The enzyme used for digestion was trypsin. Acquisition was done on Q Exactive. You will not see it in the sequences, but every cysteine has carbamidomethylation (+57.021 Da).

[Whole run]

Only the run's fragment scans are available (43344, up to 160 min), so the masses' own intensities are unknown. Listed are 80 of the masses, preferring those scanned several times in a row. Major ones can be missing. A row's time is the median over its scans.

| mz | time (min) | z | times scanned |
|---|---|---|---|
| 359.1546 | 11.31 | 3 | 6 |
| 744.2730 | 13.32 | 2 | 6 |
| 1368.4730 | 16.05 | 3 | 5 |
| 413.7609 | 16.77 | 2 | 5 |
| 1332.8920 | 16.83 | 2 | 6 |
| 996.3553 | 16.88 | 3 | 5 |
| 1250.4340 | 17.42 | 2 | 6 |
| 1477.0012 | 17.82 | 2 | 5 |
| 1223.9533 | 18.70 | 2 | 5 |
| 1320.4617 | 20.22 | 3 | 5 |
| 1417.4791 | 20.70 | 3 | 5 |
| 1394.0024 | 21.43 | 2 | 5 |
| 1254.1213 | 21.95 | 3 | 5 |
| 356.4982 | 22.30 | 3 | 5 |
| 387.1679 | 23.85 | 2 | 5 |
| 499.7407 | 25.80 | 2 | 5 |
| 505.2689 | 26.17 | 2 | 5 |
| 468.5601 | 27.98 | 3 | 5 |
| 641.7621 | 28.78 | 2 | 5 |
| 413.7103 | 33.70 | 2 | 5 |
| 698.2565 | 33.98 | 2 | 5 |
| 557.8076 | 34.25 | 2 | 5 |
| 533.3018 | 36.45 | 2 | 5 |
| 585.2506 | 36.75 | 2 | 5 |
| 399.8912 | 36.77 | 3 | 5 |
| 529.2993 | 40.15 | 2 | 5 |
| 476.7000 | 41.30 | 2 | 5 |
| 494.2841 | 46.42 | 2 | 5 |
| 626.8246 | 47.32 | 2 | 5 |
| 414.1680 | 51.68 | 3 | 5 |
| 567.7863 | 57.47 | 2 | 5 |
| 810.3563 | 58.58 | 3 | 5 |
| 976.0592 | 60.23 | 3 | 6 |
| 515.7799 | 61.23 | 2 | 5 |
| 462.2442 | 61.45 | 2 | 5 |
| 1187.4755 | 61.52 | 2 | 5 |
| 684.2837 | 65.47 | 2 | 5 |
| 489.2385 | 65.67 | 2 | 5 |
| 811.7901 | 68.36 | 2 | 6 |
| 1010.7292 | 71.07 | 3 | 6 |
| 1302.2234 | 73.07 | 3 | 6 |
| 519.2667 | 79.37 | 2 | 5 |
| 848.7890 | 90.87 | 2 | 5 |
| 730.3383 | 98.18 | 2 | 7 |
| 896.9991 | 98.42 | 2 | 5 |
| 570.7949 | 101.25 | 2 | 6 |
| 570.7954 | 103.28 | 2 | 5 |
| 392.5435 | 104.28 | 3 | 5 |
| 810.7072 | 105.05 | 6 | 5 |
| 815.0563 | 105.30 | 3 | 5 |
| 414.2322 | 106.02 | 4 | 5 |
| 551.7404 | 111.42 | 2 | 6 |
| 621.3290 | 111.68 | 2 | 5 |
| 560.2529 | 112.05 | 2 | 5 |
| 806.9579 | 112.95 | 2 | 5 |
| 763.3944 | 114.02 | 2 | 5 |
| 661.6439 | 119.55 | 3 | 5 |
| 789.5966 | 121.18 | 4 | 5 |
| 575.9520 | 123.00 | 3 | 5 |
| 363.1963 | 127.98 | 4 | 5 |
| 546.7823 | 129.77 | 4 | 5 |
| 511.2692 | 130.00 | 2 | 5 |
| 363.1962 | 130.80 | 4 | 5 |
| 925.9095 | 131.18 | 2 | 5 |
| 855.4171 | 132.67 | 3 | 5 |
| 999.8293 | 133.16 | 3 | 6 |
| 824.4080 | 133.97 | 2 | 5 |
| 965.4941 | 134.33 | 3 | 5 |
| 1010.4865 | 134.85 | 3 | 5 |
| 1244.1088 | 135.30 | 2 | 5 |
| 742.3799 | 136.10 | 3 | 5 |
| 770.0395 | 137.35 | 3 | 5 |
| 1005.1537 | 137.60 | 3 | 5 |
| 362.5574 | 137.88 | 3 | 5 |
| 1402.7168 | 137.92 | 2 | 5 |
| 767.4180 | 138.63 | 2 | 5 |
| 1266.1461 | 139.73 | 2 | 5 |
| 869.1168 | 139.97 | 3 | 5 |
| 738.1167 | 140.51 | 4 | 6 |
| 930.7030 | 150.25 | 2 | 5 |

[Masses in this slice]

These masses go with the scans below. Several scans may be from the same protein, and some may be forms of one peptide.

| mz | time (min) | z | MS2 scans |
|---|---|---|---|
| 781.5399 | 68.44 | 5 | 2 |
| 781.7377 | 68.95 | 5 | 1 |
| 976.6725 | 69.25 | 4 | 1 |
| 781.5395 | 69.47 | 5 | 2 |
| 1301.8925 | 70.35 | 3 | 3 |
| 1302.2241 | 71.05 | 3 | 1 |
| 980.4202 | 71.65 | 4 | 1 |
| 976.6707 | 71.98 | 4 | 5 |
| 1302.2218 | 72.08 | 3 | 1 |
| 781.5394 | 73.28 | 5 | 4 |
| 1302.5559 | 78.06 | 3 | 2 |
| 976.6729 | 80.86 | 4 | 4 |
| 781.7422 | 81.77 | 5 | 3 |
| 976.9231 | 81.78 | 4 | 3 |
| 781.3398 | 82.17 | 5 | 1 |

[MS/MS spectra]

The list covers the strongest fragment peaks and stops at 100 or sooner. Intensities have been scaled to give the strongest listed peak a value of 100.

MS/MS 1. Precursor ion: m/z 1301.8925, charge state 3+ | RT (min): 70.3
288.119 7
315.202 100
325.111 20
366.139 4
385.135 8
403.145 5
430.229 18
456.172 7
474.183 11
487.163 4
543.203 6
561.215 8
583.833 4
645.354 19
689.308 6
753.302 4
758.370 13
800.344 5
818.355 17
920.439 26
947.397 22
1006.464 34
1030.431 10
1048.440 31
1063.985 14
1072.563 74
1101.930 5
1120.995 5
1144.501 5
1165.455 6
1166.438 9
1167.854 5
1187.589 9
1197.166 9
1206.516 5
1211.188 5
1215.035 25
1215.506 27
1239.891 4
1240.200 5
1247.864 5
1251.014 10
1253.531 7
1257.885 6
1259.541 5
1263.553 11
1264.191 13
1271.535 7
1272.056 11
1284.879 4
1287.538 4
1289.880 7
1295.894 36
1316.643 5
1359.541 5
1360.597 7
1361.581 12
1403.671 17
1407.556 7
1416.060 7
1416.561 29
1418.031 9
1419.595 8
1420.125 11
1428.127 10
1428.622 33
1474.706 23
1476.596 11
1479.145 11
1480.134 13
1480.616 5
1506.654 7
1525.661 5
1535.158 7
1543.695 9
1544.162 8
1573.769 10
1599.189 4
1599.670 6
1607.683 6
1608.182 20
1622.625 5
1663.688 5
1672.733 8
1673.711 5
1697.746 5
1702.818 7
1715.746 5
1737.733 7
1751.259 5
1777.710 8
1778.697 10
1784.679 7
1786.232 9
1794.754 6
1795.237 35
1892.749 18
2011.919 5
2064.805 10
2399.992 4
Marked peaks:
315.202  y3
430.229  y4
645.354  y6
1072.563  y11
1187.589  y12
1316.643  y13
1403.671  y14
1474.706  y15
1573.769  y16
1702.818  y17
920.439  y18++
2011.919  y20
1006.464  y20++
1063.985  y21++
1120.995  y22++
1215.035  y24++
1272.056  y25++
1428.622  y28++
1479.145  y29++
1608.182  y31++
1715.746  y33++
1751.259  y34++
403.145  b4
474.183  b5
561.215  b6
689.308  b7
818.355  b8
947.397  b9
1048.440  b10
1361.581  b13
1663.688  b16
1777.710  b17
1892.749  b18
2064.805  b20
1215.506  b23++
1251.014  b24++
1416.561  b27++
1737.733  b34++
1795.237  b35++
1206.516  y24-NH3++
1263.553  y25-NH3++
1419.595  y28-H2O++
1420.125  y28-NH3++
1535.158  y30-NH3++
1599.189  y31-H2O++
1599.670  y31-NH3++
385.135  b4-H2O
456.172  b5-H2O
543.203  b6-H2O
800.344  b8-H2O
1030.431  b10-H2O
1407.556  b27-H2O++
1786.232  b35-H2O++
1295.894  precursor-H2O+++
288.119  internal-ASE
Peptide: DASEASKEETPSENGMNN[+0.9840]GDHEVASEDGPSSVSKDPAK
Assignment confidence: 0.95

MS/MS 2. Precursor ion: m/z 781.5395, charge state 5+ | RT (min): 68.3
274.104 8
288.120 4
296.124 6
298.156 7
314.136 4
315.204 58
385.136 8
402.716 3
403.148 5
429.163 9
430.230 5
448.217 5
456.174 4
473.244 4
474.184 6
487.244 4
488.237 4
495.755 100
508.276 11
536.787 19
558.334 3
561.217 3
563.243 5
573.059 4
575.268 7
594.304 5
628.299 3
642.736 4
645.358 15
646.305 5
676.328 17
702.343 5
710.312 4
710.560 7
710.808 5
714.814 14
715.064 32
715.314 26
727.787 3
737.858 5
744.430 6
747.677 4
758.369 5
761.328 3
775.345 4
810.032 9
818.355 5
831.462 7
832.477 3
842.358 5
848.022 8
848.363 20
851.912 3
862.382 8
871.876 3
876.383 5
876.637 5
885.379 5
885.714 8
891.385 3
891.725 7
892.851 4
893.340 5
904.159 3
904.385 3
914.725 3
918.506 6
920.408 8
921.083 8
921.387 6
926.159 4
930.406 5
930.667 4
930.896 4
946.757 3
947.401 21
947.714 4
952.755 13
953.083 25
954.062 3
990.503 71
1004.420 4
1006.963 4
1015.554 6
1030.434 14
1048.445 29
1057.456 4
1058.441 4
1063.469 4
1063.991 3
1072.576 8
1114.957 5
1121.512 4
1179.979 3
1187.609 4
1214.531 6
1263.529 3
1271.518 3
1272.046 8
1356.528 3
Marked peaks:
315.204  y3
430.230  y4
558.334  y5
645.358  y6
744.430  y7
831.462  y8
918.506  y9
1015.554  y10
508.276  y10++
1072.576  y11
536.787  y11++
1187.609  y12
594.304  y12++
702.343  y14++
737.858  y15++
851.912  y17++
1214.531  y24++
810.032  y24+++
1272.046  y25++
848.363  y25+++
891.385  y26+++
920.408  y27+++
952.755  y28+++
274.104  b3
403.148  b4
474.184  b5
561.217  b6
818.355  b8
947.401  b9
1048.445  b10
385.136  b4-H2O
456.174  b5-H2O
1030.434  b10-H2O
288.120  internal-ASE
296.124  internal-PSE-H2O
314.136  internal-PSE
429.163  internal-PSEN[+0.9840]
488.237  internal-KEET
891.725  y26+++ iso1
953.083  y28+++ iso1
Peptide: DASEASKEETPSEN[+0.9840]GMNNGDHEVASEDGPSSVSKDPAK
Assignment confidence: 0.35
Other candidates: DASEASKEETPSENGMNN[+0.9840]GDHEVASEDGPSSVSKDPAK [0.35]; DASEASKEETPSENGMNNGDHEVASEDGPSSVSKDPAK as its M+1 isotope [0.10]; anything else [0.20]

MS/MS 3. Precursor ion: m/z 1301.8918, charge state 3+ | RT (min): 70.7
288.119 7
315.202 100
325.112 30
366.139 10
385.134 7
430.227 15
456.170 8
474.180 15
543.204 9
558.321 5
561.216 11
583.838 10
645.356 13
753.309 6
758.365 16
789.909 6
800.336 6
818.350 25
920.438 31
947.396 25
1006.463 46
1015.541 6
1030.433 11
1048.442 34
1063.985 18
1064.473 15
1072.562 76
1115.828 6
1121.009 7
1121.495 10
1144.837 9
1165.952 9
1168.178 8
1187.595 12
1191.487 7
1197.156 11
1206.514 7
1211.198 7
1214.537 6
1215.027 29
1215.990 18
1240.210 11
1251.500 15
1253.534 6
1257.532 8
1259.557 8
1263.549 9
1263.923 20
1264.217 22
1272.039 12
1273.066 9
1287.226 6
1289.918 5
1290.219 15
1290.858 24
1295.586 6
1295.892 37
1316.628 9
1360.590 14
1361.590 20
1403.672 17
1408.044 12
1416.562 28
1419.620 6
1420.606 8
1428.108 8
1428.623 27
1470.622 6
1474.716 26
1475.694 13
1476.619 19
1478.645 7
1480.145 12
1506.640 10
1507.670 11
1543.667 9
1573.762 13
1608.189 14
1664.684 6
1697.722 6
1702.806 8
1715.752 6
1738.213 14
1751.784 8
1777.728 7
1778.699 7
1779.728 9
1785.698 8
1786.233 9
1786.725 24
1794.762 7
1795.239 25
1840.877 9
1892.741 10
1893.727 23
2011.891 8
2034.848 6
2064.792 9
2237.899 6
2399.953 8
The same precursor as scan 1 and at about the same time. Shared peaks include that scan's y20++, y21++, y22++, y24++, y25++, y28++, y31++ and y33++.
Marked peaks:
315.202  y3
430.227  y4
558.321  y5
645.356  y6
1015.541  y10
1072.562  y11
1187.595  y12
1316.628  y13
1403.672  y14
1474.716  y15
1573.762  y16
1702.806  y17
920.438  y18++
2011.891  y20
1006.463  y20++
1063.985  y21++
1121.009  y22++
1215.027  y24++
1272.039  y25++
1428.623  y28++
1543.667  y30++
1608.189  y31++
1715.752  y33++
474.180  b5
561.216  b6
818.350  b8
947.396  b9
1048.442  b10
1361.590  b13
1777.728  b17
1892.741  b18
2064.792  b20
1165.952  b22++
1416.562  b27++
1795.239  b35++
1206.514  y24-NH3++
1263.549  y25-NH3++
1419.620  y28-H2O++
1470.622  y29-NH3++
385.134  b4-H2O
456.170  b5-H2O
543.204  b6-H2O
800.336  b8-H2O
1030.433  b10-H2O
1214.537  b12-H2O
1408.044  b27-NH3++
1664.684  b33-H2O++
1786.233  b35-H2O++
1786.725  b35-NH3++
1295.892  precursor-H2O+++
288.119  internal-ASE
Peptide: DASEASKEETPSENGMNN[+0.9840]GDHEVASEDGPSSVSKDPAK
Assignment confidence: 0.55
Other candidates: DASEASKEETPSEN[+0.9840]GMNNGDHEVASEDGPSSVSKDPAK [0.40]
Localization is not certain.

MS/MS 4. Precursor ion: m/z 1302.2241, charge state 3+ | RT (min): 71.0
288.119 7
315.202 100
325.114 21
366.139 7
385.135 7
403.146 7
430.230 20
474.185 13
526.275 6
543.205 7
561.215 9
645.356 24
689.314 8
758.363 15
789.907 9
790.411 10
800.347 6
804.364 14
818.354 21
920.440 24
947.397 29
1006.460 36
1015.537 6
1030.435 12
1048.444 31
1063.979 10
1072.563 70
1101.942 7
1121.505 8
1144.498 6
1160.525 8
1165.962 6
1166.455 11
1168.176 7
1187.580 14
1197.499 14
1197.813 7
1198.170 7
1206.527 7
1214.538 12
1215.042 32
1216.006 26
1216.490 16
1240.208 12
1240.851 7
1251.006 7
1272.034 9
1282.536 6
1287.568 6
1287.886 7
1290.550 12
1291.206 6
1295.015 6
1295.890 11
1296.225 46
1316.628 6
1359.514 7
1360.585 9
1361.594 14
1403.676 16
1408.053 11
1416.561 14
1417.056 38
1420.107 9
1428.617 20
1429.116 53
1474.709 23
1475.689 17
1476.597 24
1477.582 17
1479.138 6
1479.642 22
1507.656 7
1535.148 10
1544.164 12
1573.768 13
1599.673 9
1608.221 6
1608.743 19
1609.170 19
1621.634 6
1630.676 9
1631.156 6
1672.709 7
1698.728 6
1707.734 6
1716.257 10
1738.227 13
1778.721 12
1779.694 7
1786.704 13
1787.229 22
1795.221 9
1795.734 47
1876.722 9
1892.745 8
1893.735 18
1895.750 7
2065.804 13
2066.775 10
Relative to scan 1, the neutral mass is about 0.99 Da heavier. Recurring here: scan 1's y13, y14, y15, y16, y18++, y20++, y21++ and y24++. Shifted by that mass, divided by the ion's charge: scan 1's b17 to 1778.721, b18 to 1893.735, b20 to 2065.804, b27++ to 1417.056, b34++ to 1738.227.
Marked peaks:
315.202  y3
430.230  y4
645.356  y6
1015.537  y10
1072.563  y11
1187.580  y12
1316.628  y13
1403.676  y14
1474.709  y15
1573.768  y16
920.440  y18++
1006.460  y20++
1063.979  y21++
1215.042  y24++
1429.116  y28++
1479.642  y29++
1544.164  y30++
1672.709  y32++
1716.257  y33++
1240.208  y36+++
403.146  b4
474.185  b5
561.215  b6
689.314  b7
818.354  b8
947.397  b9
1048.444  b10
1361.594  b13
1476.597  b14
1778.721  b17
1893.735  b18
2065.804  b20
1101.942  b21++
1166.455  b22++
1295.015  b25++
1359.514  b26++
1417.056  b27++
1630.676  b32++
1738.227  b34++
1795.734  b35++
1206.527  y24-NH3++
1420.107  y28-H2O++
1535.148  y30-H2O++
1599.673  y31-H2O++
1707.734  y33-NH3++
385.135  b4-H2O
543.205  b6-H2O
800.347  b8-H2O
1030.435  b10-H2O
1214.538  b12-H2O
1876.722  b18-NH3
1408.053  b27-H2O++
1621.634  b32-H2O++
1786.704  b35-H2O++
1787.229  b35-NH3++
1296.225  precursor-H2O+++
288.119  internal-ASE
Peptide: DASEASKEETPSEN[+0.9840]GMNN[+0.9840]GDHEVASEDGPSSVSKDPAK
Assignment confidence: 0.95

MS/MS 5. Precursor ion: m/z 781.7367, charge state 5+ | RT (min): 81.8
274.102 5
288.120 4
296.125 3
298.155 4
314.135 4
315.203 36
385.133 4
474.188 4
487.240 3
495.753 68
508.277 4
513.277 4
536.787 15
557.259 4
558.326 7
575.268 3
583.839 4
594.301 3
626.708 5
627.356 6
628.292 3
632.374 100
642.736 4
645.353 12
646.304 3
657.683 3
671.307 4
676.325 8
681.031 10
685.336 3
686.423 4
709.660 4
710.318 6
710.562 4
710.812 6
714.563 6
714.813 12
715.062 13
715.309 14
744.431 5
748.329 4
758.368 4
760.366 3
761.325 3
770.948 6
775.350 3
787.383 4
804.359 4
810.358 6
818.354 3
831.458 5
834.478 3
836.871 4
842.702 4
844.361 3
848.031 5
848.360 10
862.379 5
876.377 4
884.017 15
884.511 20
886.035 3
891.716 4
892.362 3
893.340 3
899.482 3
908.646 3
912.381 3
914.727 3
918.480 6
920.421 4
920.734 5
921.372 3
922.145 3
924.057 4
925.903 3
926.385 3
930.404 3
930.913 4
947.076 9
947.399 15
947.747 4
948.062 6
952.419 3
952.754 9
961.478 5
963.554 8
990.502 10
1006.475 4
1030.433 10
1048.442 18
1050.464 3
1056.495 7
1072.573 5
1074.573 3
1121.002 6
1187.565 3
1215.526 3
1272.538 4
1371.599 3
The same neutral mass as scan 4, in a different charge state, but 11 min later. Recurring here: scan 4's b8, b9, b10, y3, y6, y11, y18++ and y20++.
Marked peaks:
315.203  y3
558.326  y5
645.353  y6
744.431  y7
831.458  y8
918.480  y9
508.277  y10++
1072.573  y11
536.787  y11++
594.301  y12++
787.383  y16++
920.421  y18++
1006.475  y20++
671.307  y20+++
709.660  y21+++
1121.002  y22++
810.358  y24+++
1272.538  y25++
891.716  y26+++
920.734  y27+++
274.102  b3
474.188  b5
818.354  b8
947.399  b9
1048.442  b10
627.356  y6-H2O
1371.599  y27-H2O++
385.133  b4-H2O
1030.433  b10-H2O
288.120  internal-ASE
296.125  internal-PSE-H2O
314.135  internal-PSE
Peptide: DASEASKEETPSEN[+0.9840]GMNN[+0.9840]GDHEVASEDGPSSVSKDPAK
Assignment confidence: 0.65
Other candidates: DASEASKEETPSEN[+0.9840]GMN[+0.9840]NGDHEVASEDGPSSVSKDPAK [0.15]; DASEASKEETPSENGMN[+0.9840]NGDHEVASEDGPSSVSKDPAK as its M+1 isotope [0.05]; DASEASKEETPSENGMN[+0.9840]N[+0.9840]GDHEVASEDGPSSVSKDPAK [0.05]

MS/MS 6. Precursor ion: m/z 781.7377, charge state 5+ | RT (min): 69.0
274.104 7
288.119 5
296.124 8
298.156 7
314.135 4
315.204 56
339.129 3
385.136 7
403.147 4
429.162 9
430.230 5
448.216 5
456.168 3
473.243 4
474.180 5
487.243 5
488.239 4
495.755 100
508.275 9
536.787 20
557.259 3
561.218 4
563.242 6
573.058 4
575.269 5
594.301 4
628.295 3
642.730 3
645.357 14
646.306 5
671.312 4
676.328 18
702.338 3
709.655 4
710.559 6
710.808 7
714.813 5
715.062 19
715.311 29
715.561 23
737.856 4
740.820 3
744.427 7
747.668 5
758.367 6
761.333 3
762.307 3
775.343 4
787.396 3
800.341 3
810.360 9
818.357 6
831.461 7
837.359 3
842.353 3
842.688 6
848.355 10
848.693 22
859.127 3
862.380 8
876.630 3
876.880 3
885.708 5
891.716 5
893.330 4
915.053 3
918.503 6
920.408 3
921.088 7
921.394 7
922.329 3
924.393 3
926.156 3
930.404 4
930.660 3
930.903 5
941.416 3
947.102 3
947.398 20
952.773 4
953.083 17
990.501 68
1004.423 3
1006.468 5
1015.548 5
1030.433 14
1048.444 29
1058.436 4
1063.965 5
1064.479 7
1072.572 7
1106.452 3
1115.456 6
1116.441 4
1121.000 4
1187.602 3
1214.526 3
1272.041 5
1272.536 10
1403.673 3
Marked peaks:
315.204  y3
430.230  y4
645.357  y6
744.427  y7
831.461  y8
918.503  y9
1015.548  y10
508.275  y10++
1072.572  y11
536.787  y11++
1187.602  y12
594.301  y12++
1403.673  y14
702.338  y14++
737.856  y15++
787.396  y16++
1006.468  y20++
671.312  y20+++
1063.965  y21++
709.655  y21+++
1121.000  y22++
747.668  y22+++
810.360  y24+++
1272.041  y25++
920.408  y27+++
274.104  b3
403.147  b4
474.180  b5
561.218  b6
818.357  b8
947.398  b9
1048.444  b10
385.136  b4-H2O
456.168  b5-H2O
800.341  b8-H2O
1030.433  b10-H2O
1214.526  b12-H2O
288.119  internal-ASE
296.124  internal-PSE-H2O
314.135  internal-PSE
488.239  internal-KEET
1272.536  y25++ iso1
Peptide: DASEASKEETPSENGMNN[+0.9840]GDHEVASEDGPSSVSKDPAK as its M+1 isotope
Assignment confidence: 0.65
Other candidates: DASEASKEETPSEN[+0.9840]GMNN[+0.9840]GDHEVASEDGPSSVSKDPAK [0.15]; anything else [0.20]
The 1 Da shift has two readings: isotope or deamidation.

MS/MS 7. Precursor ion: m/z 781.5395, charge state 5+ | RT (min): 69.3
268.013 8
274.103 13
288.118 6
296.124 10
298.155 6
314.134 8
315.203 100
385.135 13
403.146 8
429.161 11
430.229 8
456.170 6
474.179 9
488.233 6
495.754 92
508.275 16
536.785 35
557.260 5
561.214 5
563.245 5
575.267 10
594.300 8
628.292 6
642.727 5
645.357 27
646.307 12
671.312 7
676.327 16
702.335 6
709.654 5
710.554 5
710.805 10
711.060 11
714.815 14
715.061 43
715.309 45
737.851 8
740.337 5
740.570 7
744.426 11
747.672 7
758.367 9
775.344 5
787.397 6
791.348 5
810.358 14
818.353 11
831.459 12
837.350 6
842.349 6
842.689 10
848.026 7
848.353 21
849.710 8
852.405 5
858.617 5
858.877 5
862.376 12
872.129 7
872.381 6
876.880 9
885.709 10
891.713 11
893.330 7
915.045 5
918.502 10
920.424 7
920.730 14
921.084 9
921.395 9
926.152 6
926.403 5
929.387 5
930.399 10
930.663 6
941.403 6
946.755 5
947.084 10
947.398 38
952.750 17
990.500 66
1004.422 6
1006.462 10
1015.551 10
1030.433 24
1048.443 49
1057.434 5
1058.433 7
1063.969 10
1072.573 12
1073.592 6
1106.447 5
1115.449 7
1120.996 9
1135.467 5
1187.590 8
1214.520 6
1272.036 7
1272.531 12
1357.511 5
Same neutral mass as scan 1, at another charge. Shared peaks include scan 1's y4, y6, y11, y12, y20++, y21++, y22++ and y25++.
Marked peaks:
315.203  y3
430.229  y4
645.357  y6
744.426  y7
831.459  y8
1015.551  y10
508.275  y10++
1072.573  y11
536.785  y11++
1187.590  y12
594.300  y12++
702.335  y14++
737.851  y15++
787.397  y16++
1006.462  y20++
671.312  y20+++
1063.969  y21++
709.654  y21+++
1120.996  y22++
747.672  y22+++
791.348  y23+++
810.358  y24+++
1272.036  y25++
952.750  y28+++
274.103  b3
403.146  b4
474.179  b5
561.214  b6
818.353  b8
947.398  b9
1048.443  b10
385.135  b4-H2O
456.170  b5-H2O
929.387  b9-H2O
1030.433  b10-H2O
1214.520  b12-H2O
288.118  internal-ASE
296.124  internal-PSE-H2O
314.134  internal-PSE
488.233  internal-KEET
1272.531  y25++ iso1
Peptide: DASEASKEETPSENGMNN[+0.9840]GDHEVASEDGPSSVSKDPAK
Assignment confidence: 0.80
Other candidates: DASEASKEETPSENGMN[+0.9840]NGDHEVASEDGPSSVSKDPAK [0.05]; DASEASKEETPSEN[+0.9840]GMNNGDHEVASEDGPSSVSKDPAK [0.05]
Localization is not certain.

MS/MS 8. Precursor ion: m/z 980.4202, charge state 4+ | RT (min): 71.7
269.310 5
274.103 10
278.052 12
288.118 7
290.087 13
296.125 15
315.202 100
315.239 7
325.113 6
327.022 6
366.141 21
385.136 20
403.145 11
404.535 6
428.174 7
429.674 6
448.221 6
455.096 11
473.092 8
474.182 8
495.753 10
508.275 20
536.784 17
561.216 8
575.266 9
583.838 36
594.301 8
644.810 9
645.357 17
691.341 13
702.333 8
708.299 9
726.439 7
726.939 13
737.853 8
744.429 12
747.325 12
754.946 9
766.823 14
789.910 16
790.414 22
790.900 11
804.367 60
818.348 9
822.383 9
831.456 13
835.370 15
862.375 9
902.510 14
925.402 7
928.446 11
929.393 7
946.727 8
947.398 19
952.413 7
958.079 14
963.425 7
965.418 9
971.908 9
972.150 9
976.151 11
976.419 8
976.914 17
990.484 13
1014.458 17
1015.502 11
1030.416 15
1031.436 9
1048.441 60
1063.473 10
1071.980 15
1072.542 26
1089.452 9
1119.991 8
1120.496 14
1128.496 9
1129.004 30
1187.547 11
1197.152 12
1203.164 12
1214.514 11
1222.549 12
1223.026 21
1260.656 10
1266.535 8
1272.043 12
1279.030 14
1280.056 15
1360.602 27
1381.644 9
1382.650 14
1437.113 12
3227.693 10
Compared with scan 4, this peptide measures about 14.00 Da heavier. Shared peaks include scan 4's b5, b6, b8, b9, b10, y3, y6 and y11.
Marked peaks:
315.202  y3
645.357  y6
744.429  y7
831.456  y8
508.275  y10++
1072.542  y11
536.784  y11++
594.301  y12++
702.333  y14++
737.853  y15++
1063.473  y21++
1120.496  y22++
1222.549  y24++
925.402  y27+++
274.103  b3
403.145  b4
474.182  b5
561.216  b6
818.348  b8
947.398  b9
1048.441  b10
766.823  b15++
385.136  b4-H2O
929.393  b9-H2O
1030.416  b10-H2O
1214.514  b12-H2O
976.151  precursor-NH3++++
288.118  internal-ASE
428.174  internal-PSEN
Peptide: DASEASKEETPSENGM[+15.9949]NNGDHEVASEDGPSSVSKDPAK
Assignment confidence: 0.70
Other candidates: DASEASKEETPSENGMNNGDH[+15.9949]EVASEDGPSSVSKDPAK [0.25]
Localization is not certain.

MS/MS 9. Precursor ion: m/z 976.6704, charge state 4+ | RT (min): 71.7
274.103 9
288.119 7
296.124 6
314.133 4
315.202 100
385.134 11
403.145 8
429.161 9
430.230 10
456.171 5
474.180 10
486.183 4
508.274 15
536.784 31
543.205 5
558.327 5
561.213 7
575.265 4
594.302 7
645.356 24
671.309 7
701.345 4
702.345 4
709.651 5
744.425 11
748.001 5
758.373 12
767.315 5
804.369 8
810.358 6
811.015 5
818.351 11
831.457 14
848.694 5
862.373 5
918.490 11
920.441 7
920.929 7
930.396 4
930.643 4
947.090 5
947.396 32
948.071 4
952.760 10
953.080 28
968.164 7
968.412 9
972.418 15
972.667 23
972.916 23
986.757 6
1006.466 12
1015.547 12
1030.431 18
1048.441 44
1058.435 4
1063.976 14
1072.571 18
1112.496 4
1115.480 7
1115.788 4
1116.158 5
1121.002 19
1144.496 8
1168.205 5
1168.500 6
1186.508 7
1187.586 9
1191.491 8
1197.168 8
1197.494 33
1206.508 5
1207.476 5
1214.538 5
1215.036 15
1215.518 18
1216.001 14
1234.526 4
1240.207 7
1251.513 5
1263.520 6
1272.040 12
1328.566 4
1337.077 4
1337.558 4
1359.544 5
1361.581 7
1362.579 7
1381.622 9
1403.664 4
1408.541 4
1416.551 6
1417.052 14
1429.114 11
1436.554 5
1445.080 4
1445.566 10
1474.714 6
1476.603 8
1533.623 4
Same neutral mass as scan 1, in a different charge state. The peaks in common include scan 1's y14, y15, y18++, y20++, y21++, y22++, y24++ and y25++.
Marked peaks:
315.202  y3
430.230  y4
558.327  y5
645.356  y6
744.425  y7
831.457  y8
918.490  y9
1015.547  y10
508.274  y10++
1072.571  y11
536.784  y11++
1187.586  y12
594.302  y12++
1403.664  y14
702.345  y14++
1474.714  y15
920.441  y18++
1006.466  y20++
671.309  y20+++
1063.976  y21++
709.651  y21+++
1121.002  y22++
1186.508  y23++
1215.036  y24++
810.358  y24+++
1272.040  y25++
952.760  y28+++
274.103  b3
403.145  b4
474.180  b5
561.213  b6
818.351  b8
947.396  b9
1048.441  b10
1361.581  b13
1416.551  b27++
1445.080  b28++
1197.168  b35+++
1112.496  y22-NH3++
1206.508  y24-NH3++
1263.520  y25-NH3++
385.134  b4-H2O
456.171  b5-H2O
543.205  b6-H2O
1030.431  b10-H2O
1214.538  b12-H2O
1215.518  b12-NH3
1436.554  b28-NH3++
972.418  precursor-NH3++++
288.119  internal-ASE
296.124  internal-PSE-H2O
314.133  internal-PSE
972.667  precursor-NH3++++ iso1
972.916  precursor-NH3++++ iso2
1197.494  b35+++ iso1
1362.579  b13 iso1
1417.052  b27++ iso1
Peptide: DASEASKEETPSENGMNN[+0.9840]GDHEVASEDGPSSVSKDPAK
Assignment confidence: 0.70
Other candidates: DASEASKEETPSEN[+0.9840]GMNNGDHEVASEDGPSSVSKDPAK [0.30]
Localization is not certain.

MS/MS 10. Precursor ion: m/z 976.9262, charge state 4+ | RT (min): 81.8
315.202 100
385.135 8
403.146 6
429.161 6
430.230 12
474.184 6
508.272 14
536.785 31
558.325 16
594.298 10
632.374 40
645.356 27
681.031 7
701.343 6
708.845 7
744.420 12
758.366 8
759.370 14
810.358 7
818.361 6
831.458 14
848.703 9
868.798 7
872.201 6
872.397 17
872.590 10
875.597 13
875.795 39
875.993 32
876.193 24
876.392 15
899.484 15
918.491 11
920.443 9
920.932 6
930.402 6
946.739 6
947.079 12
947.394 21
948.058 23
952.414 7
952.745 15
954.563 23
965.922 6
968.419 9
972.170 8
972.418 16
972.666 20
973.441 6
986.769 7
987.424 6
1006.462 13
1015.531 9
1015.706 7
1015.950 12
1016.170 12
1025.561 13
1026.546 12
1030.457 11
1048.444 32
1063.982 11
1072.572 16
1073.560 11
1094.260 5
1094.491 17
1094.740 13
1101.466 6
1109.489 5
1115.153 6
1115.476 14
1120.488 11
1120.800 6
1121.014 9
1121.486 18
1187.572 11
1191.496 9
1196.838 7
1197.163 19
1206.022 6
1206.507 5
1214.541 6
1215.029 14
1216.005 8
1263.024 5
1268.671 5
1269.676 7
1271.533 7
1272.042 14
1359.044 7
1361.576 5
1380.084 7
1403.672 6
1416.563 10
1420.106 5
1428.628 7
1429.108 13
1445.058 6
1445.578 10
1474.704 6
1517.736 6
Marked peaks:
315.202  y3
430.230  y4
558.325  y5
645.356  y6
744.420  y7
831.458  y8
918.491  y9
1015.531  y10
508.272  y10++
1072.572  y11
536.785  y11++
1187.572  y12
594.298  y12++
1403.672  y14
1474.704  y15
920.443  y18++
1006.462  y20++
1063.982  y21++
1121.014  y22++
1215.029  y24++
810.358  y24+++
1272.042  y25++
1380.084  y27++
1428.628  y28++
952.745  y28+++
1115.153  y32+++
403.146  b4
474.184  b5
818.361  b8
947.394  b9
1048.444  b10
1361.576  b13
1359.044  b26++
1416.563  b27++
1445.058  b28++
1197.163  b35+++
1206.022  y24-H2O++
1206.507  y24-NH3++
1420.106  y28-NH3++
385.135  b4-H2O
972.170  precursor-H2O++++
972.418  precursor-NH3++++
972.666  precursor-NH3++++ iso1
Peptide: DASEASKEETPSENGMNN[+0.9840]GDHEVASEDGPSSVSKDPAK as its M+1 isotope
Assignment confidence: 0.75
Other candidates: DASEASKEETPSEN[+0.9840]GMNNGDHEVASEDGPSSVSKDPAK as its M+1 isotope [0.05]; anything else [0.20]

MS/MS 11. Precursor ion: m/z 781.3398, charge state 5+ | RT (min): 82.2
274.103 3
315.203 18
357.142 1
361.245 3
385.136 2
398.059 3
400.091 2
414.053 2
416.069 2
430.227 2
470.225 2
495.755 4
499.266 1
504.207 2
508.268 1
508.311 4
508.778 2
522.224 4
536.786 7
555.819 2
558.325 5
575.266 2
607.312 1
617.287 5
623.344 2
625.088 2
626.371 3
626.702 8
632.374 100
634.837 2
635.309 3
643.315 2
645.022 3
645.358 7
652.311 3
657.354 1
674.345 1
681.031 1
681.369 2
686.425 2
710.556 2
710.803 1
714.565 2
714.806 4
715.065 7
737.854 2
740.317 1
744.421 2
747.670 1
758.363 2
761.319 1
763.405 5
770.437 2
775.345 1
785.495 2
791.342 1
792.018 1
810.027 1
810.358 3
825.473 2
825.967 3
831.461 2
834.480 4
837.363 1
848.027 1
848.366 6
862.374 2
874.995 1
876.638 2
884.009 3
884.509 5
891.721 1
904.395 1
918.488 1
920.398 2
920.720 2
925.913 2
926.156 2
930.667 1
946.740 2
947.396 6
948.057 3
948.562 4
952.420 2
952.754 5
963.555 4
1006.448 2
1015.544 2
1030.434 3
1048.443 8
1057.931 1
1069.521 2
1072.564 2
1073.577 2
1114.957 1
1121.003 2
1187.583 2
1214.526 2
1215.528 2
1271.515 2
Against scan 1, the neutral mass is about 0.99 Da lighter. Shared peaks include that scan's b9, b10, y3, y4, y6, y11, y12 and y20++. Shifted by that mass, divided by the ion's charge: that scan's y24++ to 1214.526.
Marked peaks:
315.203  y3
430.227  y4
558.325  y5
645.358  y6
744.421  y7
831.461  y8
918.488  y9
1015.544  y10
508.268  y10++
1072.564  y11
536.786  y11++
1187.583  y12
737.854  y15++
652.311  y19+++
1006.448  y20++
1214.526  y24++
810.027  y24+++
848.027  y25+++
952.420  y28+++
274.103  b3
947.396  b9
1048.443  b10
499.266  y10-H2O++
385.136  b4-H2O
1030.434  b10-H2O
357.142  internal-DGPS
810.358  y24+++ iso1
952.754  y28+++ iso1
Peptide: DASEASKEETPSENGMNNGDHEVASEDGPSSVSKDPAK
Assignment confidence: 0.90

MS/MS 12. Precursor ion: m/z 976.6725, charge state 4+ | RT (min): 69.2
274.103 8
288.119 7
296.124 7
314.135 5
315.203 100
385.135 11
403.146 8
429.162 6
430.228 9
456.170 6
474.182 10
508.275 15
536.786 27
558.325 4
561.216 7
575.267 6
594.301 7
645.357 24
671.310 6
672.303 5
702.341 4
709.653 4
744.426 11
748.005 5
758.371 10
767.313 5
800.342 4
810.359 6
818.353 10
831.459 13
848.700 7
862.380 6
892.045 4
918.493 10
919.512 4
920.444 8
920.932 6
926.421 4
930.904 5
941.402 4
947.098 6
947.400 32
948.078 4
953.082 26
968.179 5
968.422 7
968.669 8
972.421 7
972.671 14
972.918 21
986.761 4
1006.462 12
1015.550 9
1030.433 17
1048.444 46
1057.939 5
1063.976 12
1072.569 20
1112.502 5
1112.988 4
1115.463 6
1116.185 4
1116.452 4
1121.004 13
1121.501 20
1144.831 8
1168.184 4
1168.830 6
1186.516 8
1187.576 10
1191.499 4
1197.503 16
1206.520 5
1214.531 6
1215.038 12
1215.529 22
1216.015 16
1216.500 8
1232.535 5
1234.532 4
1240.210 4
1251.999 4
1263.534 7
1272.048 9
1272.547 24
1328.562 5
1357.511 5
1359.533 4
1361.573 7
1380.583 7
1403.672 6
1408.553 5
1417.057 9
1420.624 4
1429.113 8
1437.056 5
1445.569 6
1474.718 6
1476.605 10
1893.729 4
Same neutral mass as scan 1, in a different charge state. Shared peaks include that scan's y14, y15, y18++, y20++, y21++, y22++, y24++ and y25++.
Marked peaks:
315.203  y3
430.228  y4
558.325  y5
645.357  y6
744.426  y7
831.459  y8
918.493  y9
1015.550  y10
508.275  y10++
1072.569  y11
536.786  y11++
1187.576  y12
594.301  y12++
1403.672  y14
702.341  y14++
1474.718  y15
920.444  y18++
1006.462  y20++
671.310  y20+++
1063.976  y21++
709.653  y21+++
1121.004  y22++
1186.516  y23++
1215.038  y24++
810.359  y24+++
1272.048  y25++
1263.534  y37+++
274.103  b3
403.146  b4
474.182  b5
561.216  b6
818.353  b8
947.400  b9
1048.444  b10
1232.535  b12
1361.573  b13
1112.502  y22-NH3++
1206.520  y24-NH3++
385.135  b4-H2O
456.170  b5-H2O
800.342  b8-H2O
1030.433  b10-H2O
1214.531  b12-H2O
972.421  precursor-NH3++++
288.119  internal-ASE
296.124  internal-PSE-H2O
314.135  internal-PSE
972.671  precursor-NH3++++ iso1
972.918  precursor-NH3++++ iso2
1121.501  y22++ iso1
1272.547  y25++ iso1
Peptide: DASEASKEETPSENGMNN[+0.9840]GDHEVASEDGPSSVSKDPAK
Assignment confidence: 0.90

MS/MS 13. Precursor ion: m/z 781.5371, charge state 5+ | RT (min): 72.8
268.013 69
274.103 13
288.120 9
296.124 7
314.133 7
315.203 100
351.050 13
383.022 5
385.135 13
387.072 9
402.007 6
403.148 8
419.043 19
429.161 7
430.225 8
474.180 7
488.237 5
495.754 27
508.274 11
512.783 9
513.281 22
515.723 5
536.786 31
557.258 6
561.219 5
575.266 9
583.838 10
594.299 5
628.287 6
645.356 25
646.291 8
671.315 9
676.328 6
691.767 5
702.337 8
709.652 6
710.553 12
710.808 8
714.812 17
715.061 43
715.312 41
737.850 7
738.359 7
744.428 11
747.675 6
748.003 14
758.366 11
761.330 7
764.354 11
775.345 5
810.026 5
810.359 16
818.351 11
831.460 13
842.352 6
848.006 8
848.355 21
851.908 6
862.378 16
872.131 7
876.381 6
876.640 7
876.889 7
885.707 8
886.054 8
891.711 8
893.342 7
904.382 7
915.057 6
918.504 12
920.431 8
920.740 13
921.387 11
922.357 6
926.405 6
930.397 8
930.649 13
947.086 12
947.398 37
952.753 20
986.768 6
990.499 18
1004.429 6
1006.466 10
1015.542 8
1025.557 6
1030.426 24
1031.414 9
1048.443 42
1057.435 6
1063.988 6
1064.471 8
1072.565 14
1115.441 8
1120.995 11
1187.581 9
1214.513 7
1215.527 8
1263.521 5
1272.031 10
Same neutral mass as scan 1, at another charge, but 2 min later. The peaks in common include scan 1's y6, y11, y12, y18++, y20++, y21++, y22++ and y25++.
Marked peaks:
315.203  y3
430.225  y4
645.356  y6
744.428  y7
831.460  y8
918.504  y9
1015.542  y10
508.274  y10++
1072.565  y11
536.786  y11++
1187.581  y12
594.299  y12++
702.337  y14++
737.850  y15++
851.908  y17++
920.431  y18++
1006.466  y20++
671.315  y20+++
1063.988  y21++
709.652  y21+++
1120.995  y22++
747.675  y22+++
810.359  y24+++
1272.031  y25++
848.355  y25+++
952.753  y28+++
274.103  b3
403.148  b4
474.180  b5
561.219  b6
818.351  b8
947.398  b9
1048.443  b10
1263.521  y25-NH3++
385.135  b4-H2O
1030.426  b10-H2O
1031.414  b10-NH3
515.723  b10-H2O++
1214.513  b12-H2O
288.120  internal-ASE
296.124  internal-PSE-H2O
314.133  internal-PSE
488.237  internal-KEET
738.359  y15++ iso1
748.003  y22+++ iso1
Peptide: DASEASKEETPSENGMNN[+0.9840]GDHEVASEDGPSSVSKDPAK
Assignment confidence: 0.80
Other candidates: DASEASKEETPSEN[+0.9840]GMNNGDHEVASEDGPSSVSKDPAK [0.10]; DASEASKEETPSENGMN[+0.9840]NGDHEVASEDGPSSVSKDPAK [0.05]
Localization is not certain.

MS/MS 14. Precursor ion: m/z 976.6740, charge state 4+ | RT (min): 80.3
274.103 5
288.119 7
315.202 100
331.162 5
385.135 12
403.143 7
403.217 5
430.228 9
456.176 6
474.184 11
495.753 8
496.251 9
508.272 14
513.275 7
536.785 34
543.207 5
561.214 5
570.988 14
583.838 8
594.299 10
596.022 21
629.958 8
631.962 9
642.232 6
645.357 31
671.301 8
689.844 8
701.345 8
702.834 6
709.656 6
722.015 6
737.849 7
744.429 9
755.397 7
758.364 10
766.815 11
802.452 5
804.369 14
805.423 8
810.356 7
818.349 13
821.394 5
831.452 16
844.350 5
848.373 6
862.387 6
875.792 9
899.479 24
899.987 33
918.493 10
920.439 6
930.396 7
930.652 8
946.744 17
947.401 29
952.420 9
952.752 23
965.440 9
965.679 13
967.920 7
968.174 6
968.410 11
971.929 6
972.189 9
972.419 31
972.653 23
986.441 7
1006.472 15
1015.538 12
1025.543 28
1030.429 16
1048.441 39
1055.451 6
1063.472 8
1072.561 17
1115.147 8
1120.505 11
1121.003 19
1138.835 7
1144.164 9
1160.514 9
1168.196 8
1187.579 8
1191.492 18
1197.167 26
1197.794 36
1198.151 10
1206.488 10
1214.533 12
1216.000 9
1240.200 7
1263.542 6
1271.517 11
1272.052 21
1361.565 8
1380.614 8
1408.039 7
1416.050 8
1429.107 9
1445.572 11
Marked peaks:
315.202  y3
430.228  y4
645.357  y6
744.429  y7
831.452  y8
918.493  y9
1015.538  y10
508.272  y10++
1072.561  y11
536.785  y11++
1187.579  y12
594.299  y12++
737.849  y15++
920.439  y18++
1006.472  y20++
671.301  y20+++
1063.472  y21++
1120.505  y22++
1214.533  y24++
952.420  y28+++
274.103  b3
403.143  b4
474.184  b5
561.214  b6
818.349  b8
947.401  b9
1048.441  b10
1361.565  b13
766.815  b15++
1416.050  b27++
385.135  b4-H2O
456.176  b5-H2O
543.207  b6-H2O
1030.429  b10-H2O
1206.488  b23-NH3++
971.929  precursor-H2O++++
288.119  internal-ASE
331.162  internal-SKD
952.752  y28+++ iso1
1121.003  y22++ iso1
Peptide: DASEASKEETPSENGMNNGDHEVASEDGPSSVSKDPAK as its M+1 isotope
Assignment confidence: 0.75
Other candidates: DASEASKEETPSEN[+0.9840]GMNNGDHEVASEDGPSSVSKDPAK [0.15]; DASEASKEETPSENGMNN[+0.9840]GDHEVASEDGPSSVSKDPAK [0.05]
The 1 Da shift has two readings: isotope or deamidation.

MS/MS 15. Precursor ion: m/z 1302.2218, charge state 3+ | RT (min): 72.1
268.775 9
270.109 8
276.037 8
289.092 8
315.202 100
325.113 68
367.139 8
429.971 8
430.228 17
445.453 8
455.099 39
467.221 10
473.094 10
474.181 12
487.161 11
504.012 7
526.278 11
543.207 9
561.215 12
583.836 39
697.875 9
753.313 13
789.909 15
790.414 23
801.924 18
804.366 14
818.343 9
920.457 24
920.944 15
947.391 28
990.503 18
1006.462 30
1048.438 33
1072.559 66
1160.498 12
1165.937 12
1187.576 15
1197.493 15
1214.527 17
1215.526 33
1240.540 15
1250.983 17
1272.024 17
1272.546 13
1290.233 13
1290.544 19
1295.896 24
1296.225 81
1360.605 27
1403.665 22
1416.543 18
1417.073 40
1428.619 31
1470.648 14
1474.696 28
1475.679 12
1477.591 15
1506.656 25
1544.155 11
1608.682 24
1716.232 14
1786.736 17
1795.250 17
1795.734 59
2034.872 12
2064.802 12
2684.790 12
Marked peaks:
315.202  y3
430.228  y4
1072.559  y11
1187.576  y12
1403.665  y14
1474.696  y15
1006.462  y20++
1272.546  y25++
1544.155  y30++
1608.682  y31++
1716.232  y33++
474.181  b5
561.215  b6
818.343  b8
947.391  b9
1048.438  b10
1795.734  b35++
543.207  b6-H2O
1214.527  b12-H2O
1786.736  b35-H2O++
1296.225  precursor-H2O+++
270.109  internal-DGP
Peptide: DASEASKEETPSEN[+0.9840]GMNN[+0.9840]GDHEVASEDGPSSVSKDPAK
Assignment confidence: 0.45
Other candidates: DASEASKEETPSENGMN[+0.9840]N[+0.9840]GDHEVASEDGPSSVSKDPAK [0.35]; anything else [0.20]
Localization is not certain.

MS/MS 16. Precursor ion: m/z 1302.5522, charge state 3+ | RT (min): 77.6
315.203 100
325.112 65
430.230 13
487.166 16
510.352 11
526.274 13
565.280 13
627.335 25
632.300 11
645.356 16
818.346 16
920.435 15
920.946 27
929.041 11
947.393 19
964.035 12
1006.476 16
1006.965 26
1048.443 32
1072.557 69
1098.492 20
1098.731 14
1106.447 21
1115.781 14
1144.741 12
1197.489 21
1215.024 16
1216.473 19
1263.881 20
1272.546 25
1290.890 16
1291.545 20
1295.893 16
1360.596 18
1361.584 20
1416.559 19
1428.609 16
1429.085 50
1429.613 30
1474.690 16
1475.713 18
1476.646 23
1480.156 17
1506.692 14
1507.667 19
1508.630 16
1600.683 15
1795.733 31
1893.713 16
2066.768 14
Marked peaks:
315.203  y3
430.230  y4
645.356  y6
1072.557  y11
1474.690  y15
920.435  y18++
1006.476  y20++
1215.024  y24++
1428.609  y28++
818.346  b8
947.393  b9
1048.443  b10
1361.584  b13
1416.559  b27++
627.335  y6-H2O
1295.893  precursor-H2O+++
Peptide: DASEASKEETPSENGMNN[+0.9840]GDHEVASEDGPSSVSKDPAK as its M+2 isotope
Assignment confidence: 0.70
Other candidates: DASEASKEETPSEN[+0.9840]GMNNGDHEVASEDGPSSVSKDPAK as its M+2 isotope [0.10]; DASEASKEETPSENGMN[+0.9840]NGDHEVASEDGPSSVSKDPAK as its M+2 isotope [0.05]

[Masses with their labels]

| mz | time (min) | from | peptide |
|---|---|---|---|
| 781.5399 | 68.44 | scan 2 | DASEASKEETPSEN[+0.9840]GMNNGDHEVASEDGPSSVSKDPAK (only a guess) |
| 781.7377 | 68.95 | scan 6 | DASEASKEETPSENGMNN[+0.9840]GDHEVASEDGPSSVSKDPAK as its M+1 isotope (uncertain) |
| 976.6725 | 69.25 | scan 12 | DASEASKEETPSENGMNN[+0.9840]GDHEVASEDGPSSVSKDPAK |
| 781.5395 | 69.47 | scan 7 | DASEASKEETPSENGMNN[+0.9840]GDHEVASEDGPSSVSKDPAK (site uncertain) |
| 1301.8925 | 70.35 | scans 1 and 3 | DASEASKEETPSENGMNN[+0.9840]GDHEVASEDGPSSVSKDPAK |
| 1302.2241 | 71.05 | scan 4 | DASEASKEETPSEN[+0.9840]GMNN[+0.9840]GDHEVASEDGPSSVSKDPAK |
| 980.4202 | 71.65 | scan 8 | DASEASKEETPSENGM[+15.9949]NNGDHEVASEDGPSSVSKDPAK (site uncertain) |
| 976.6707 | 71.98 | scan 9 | DASEASKEETPSENGMNN[+0.9840]GDHEVASEDGPSSVSKDPAK (site uncertain) |
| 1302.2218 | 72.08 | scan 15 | DASEASKEETPSEN[+0.9840]GMNN[+0.9840]GDHEVASEDGPSSVSKDPAK (only a guess) |
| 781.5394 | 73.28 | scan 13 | DASEASKEETPSENGMNN[+0.9840]GDHEVASEDGPSSVSKDPAK (site uncertain) |
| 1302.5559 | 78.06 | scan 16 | DASEASKEETPSENGMNN[+0.9840]GDHEVASEDGPSSVSKDPAK as its M+2 isotope (uncertain) |
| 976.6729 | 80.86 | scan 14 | DASEASKEETPSENGMNNGDHEVASEDGPSSVSKDPAK as its M+1 isotope (uncertain) |
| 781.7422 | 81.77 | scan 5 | DASEASKEETPSEN[+0.9840]GMNN[+0.9840]GDHEVASEDGPSSVSKDPAK (modification uncertain) |
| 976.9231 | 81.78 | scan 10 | DASEASKEETPSENGMNN[+0.9840]GDHEVASEDGPSSVSKDPAK as its M+1 isotope (uncertain) |
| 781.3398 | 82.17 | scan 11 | DASEASKEETPSENGMNNGDHEVASEDGPSSVSKDPAK |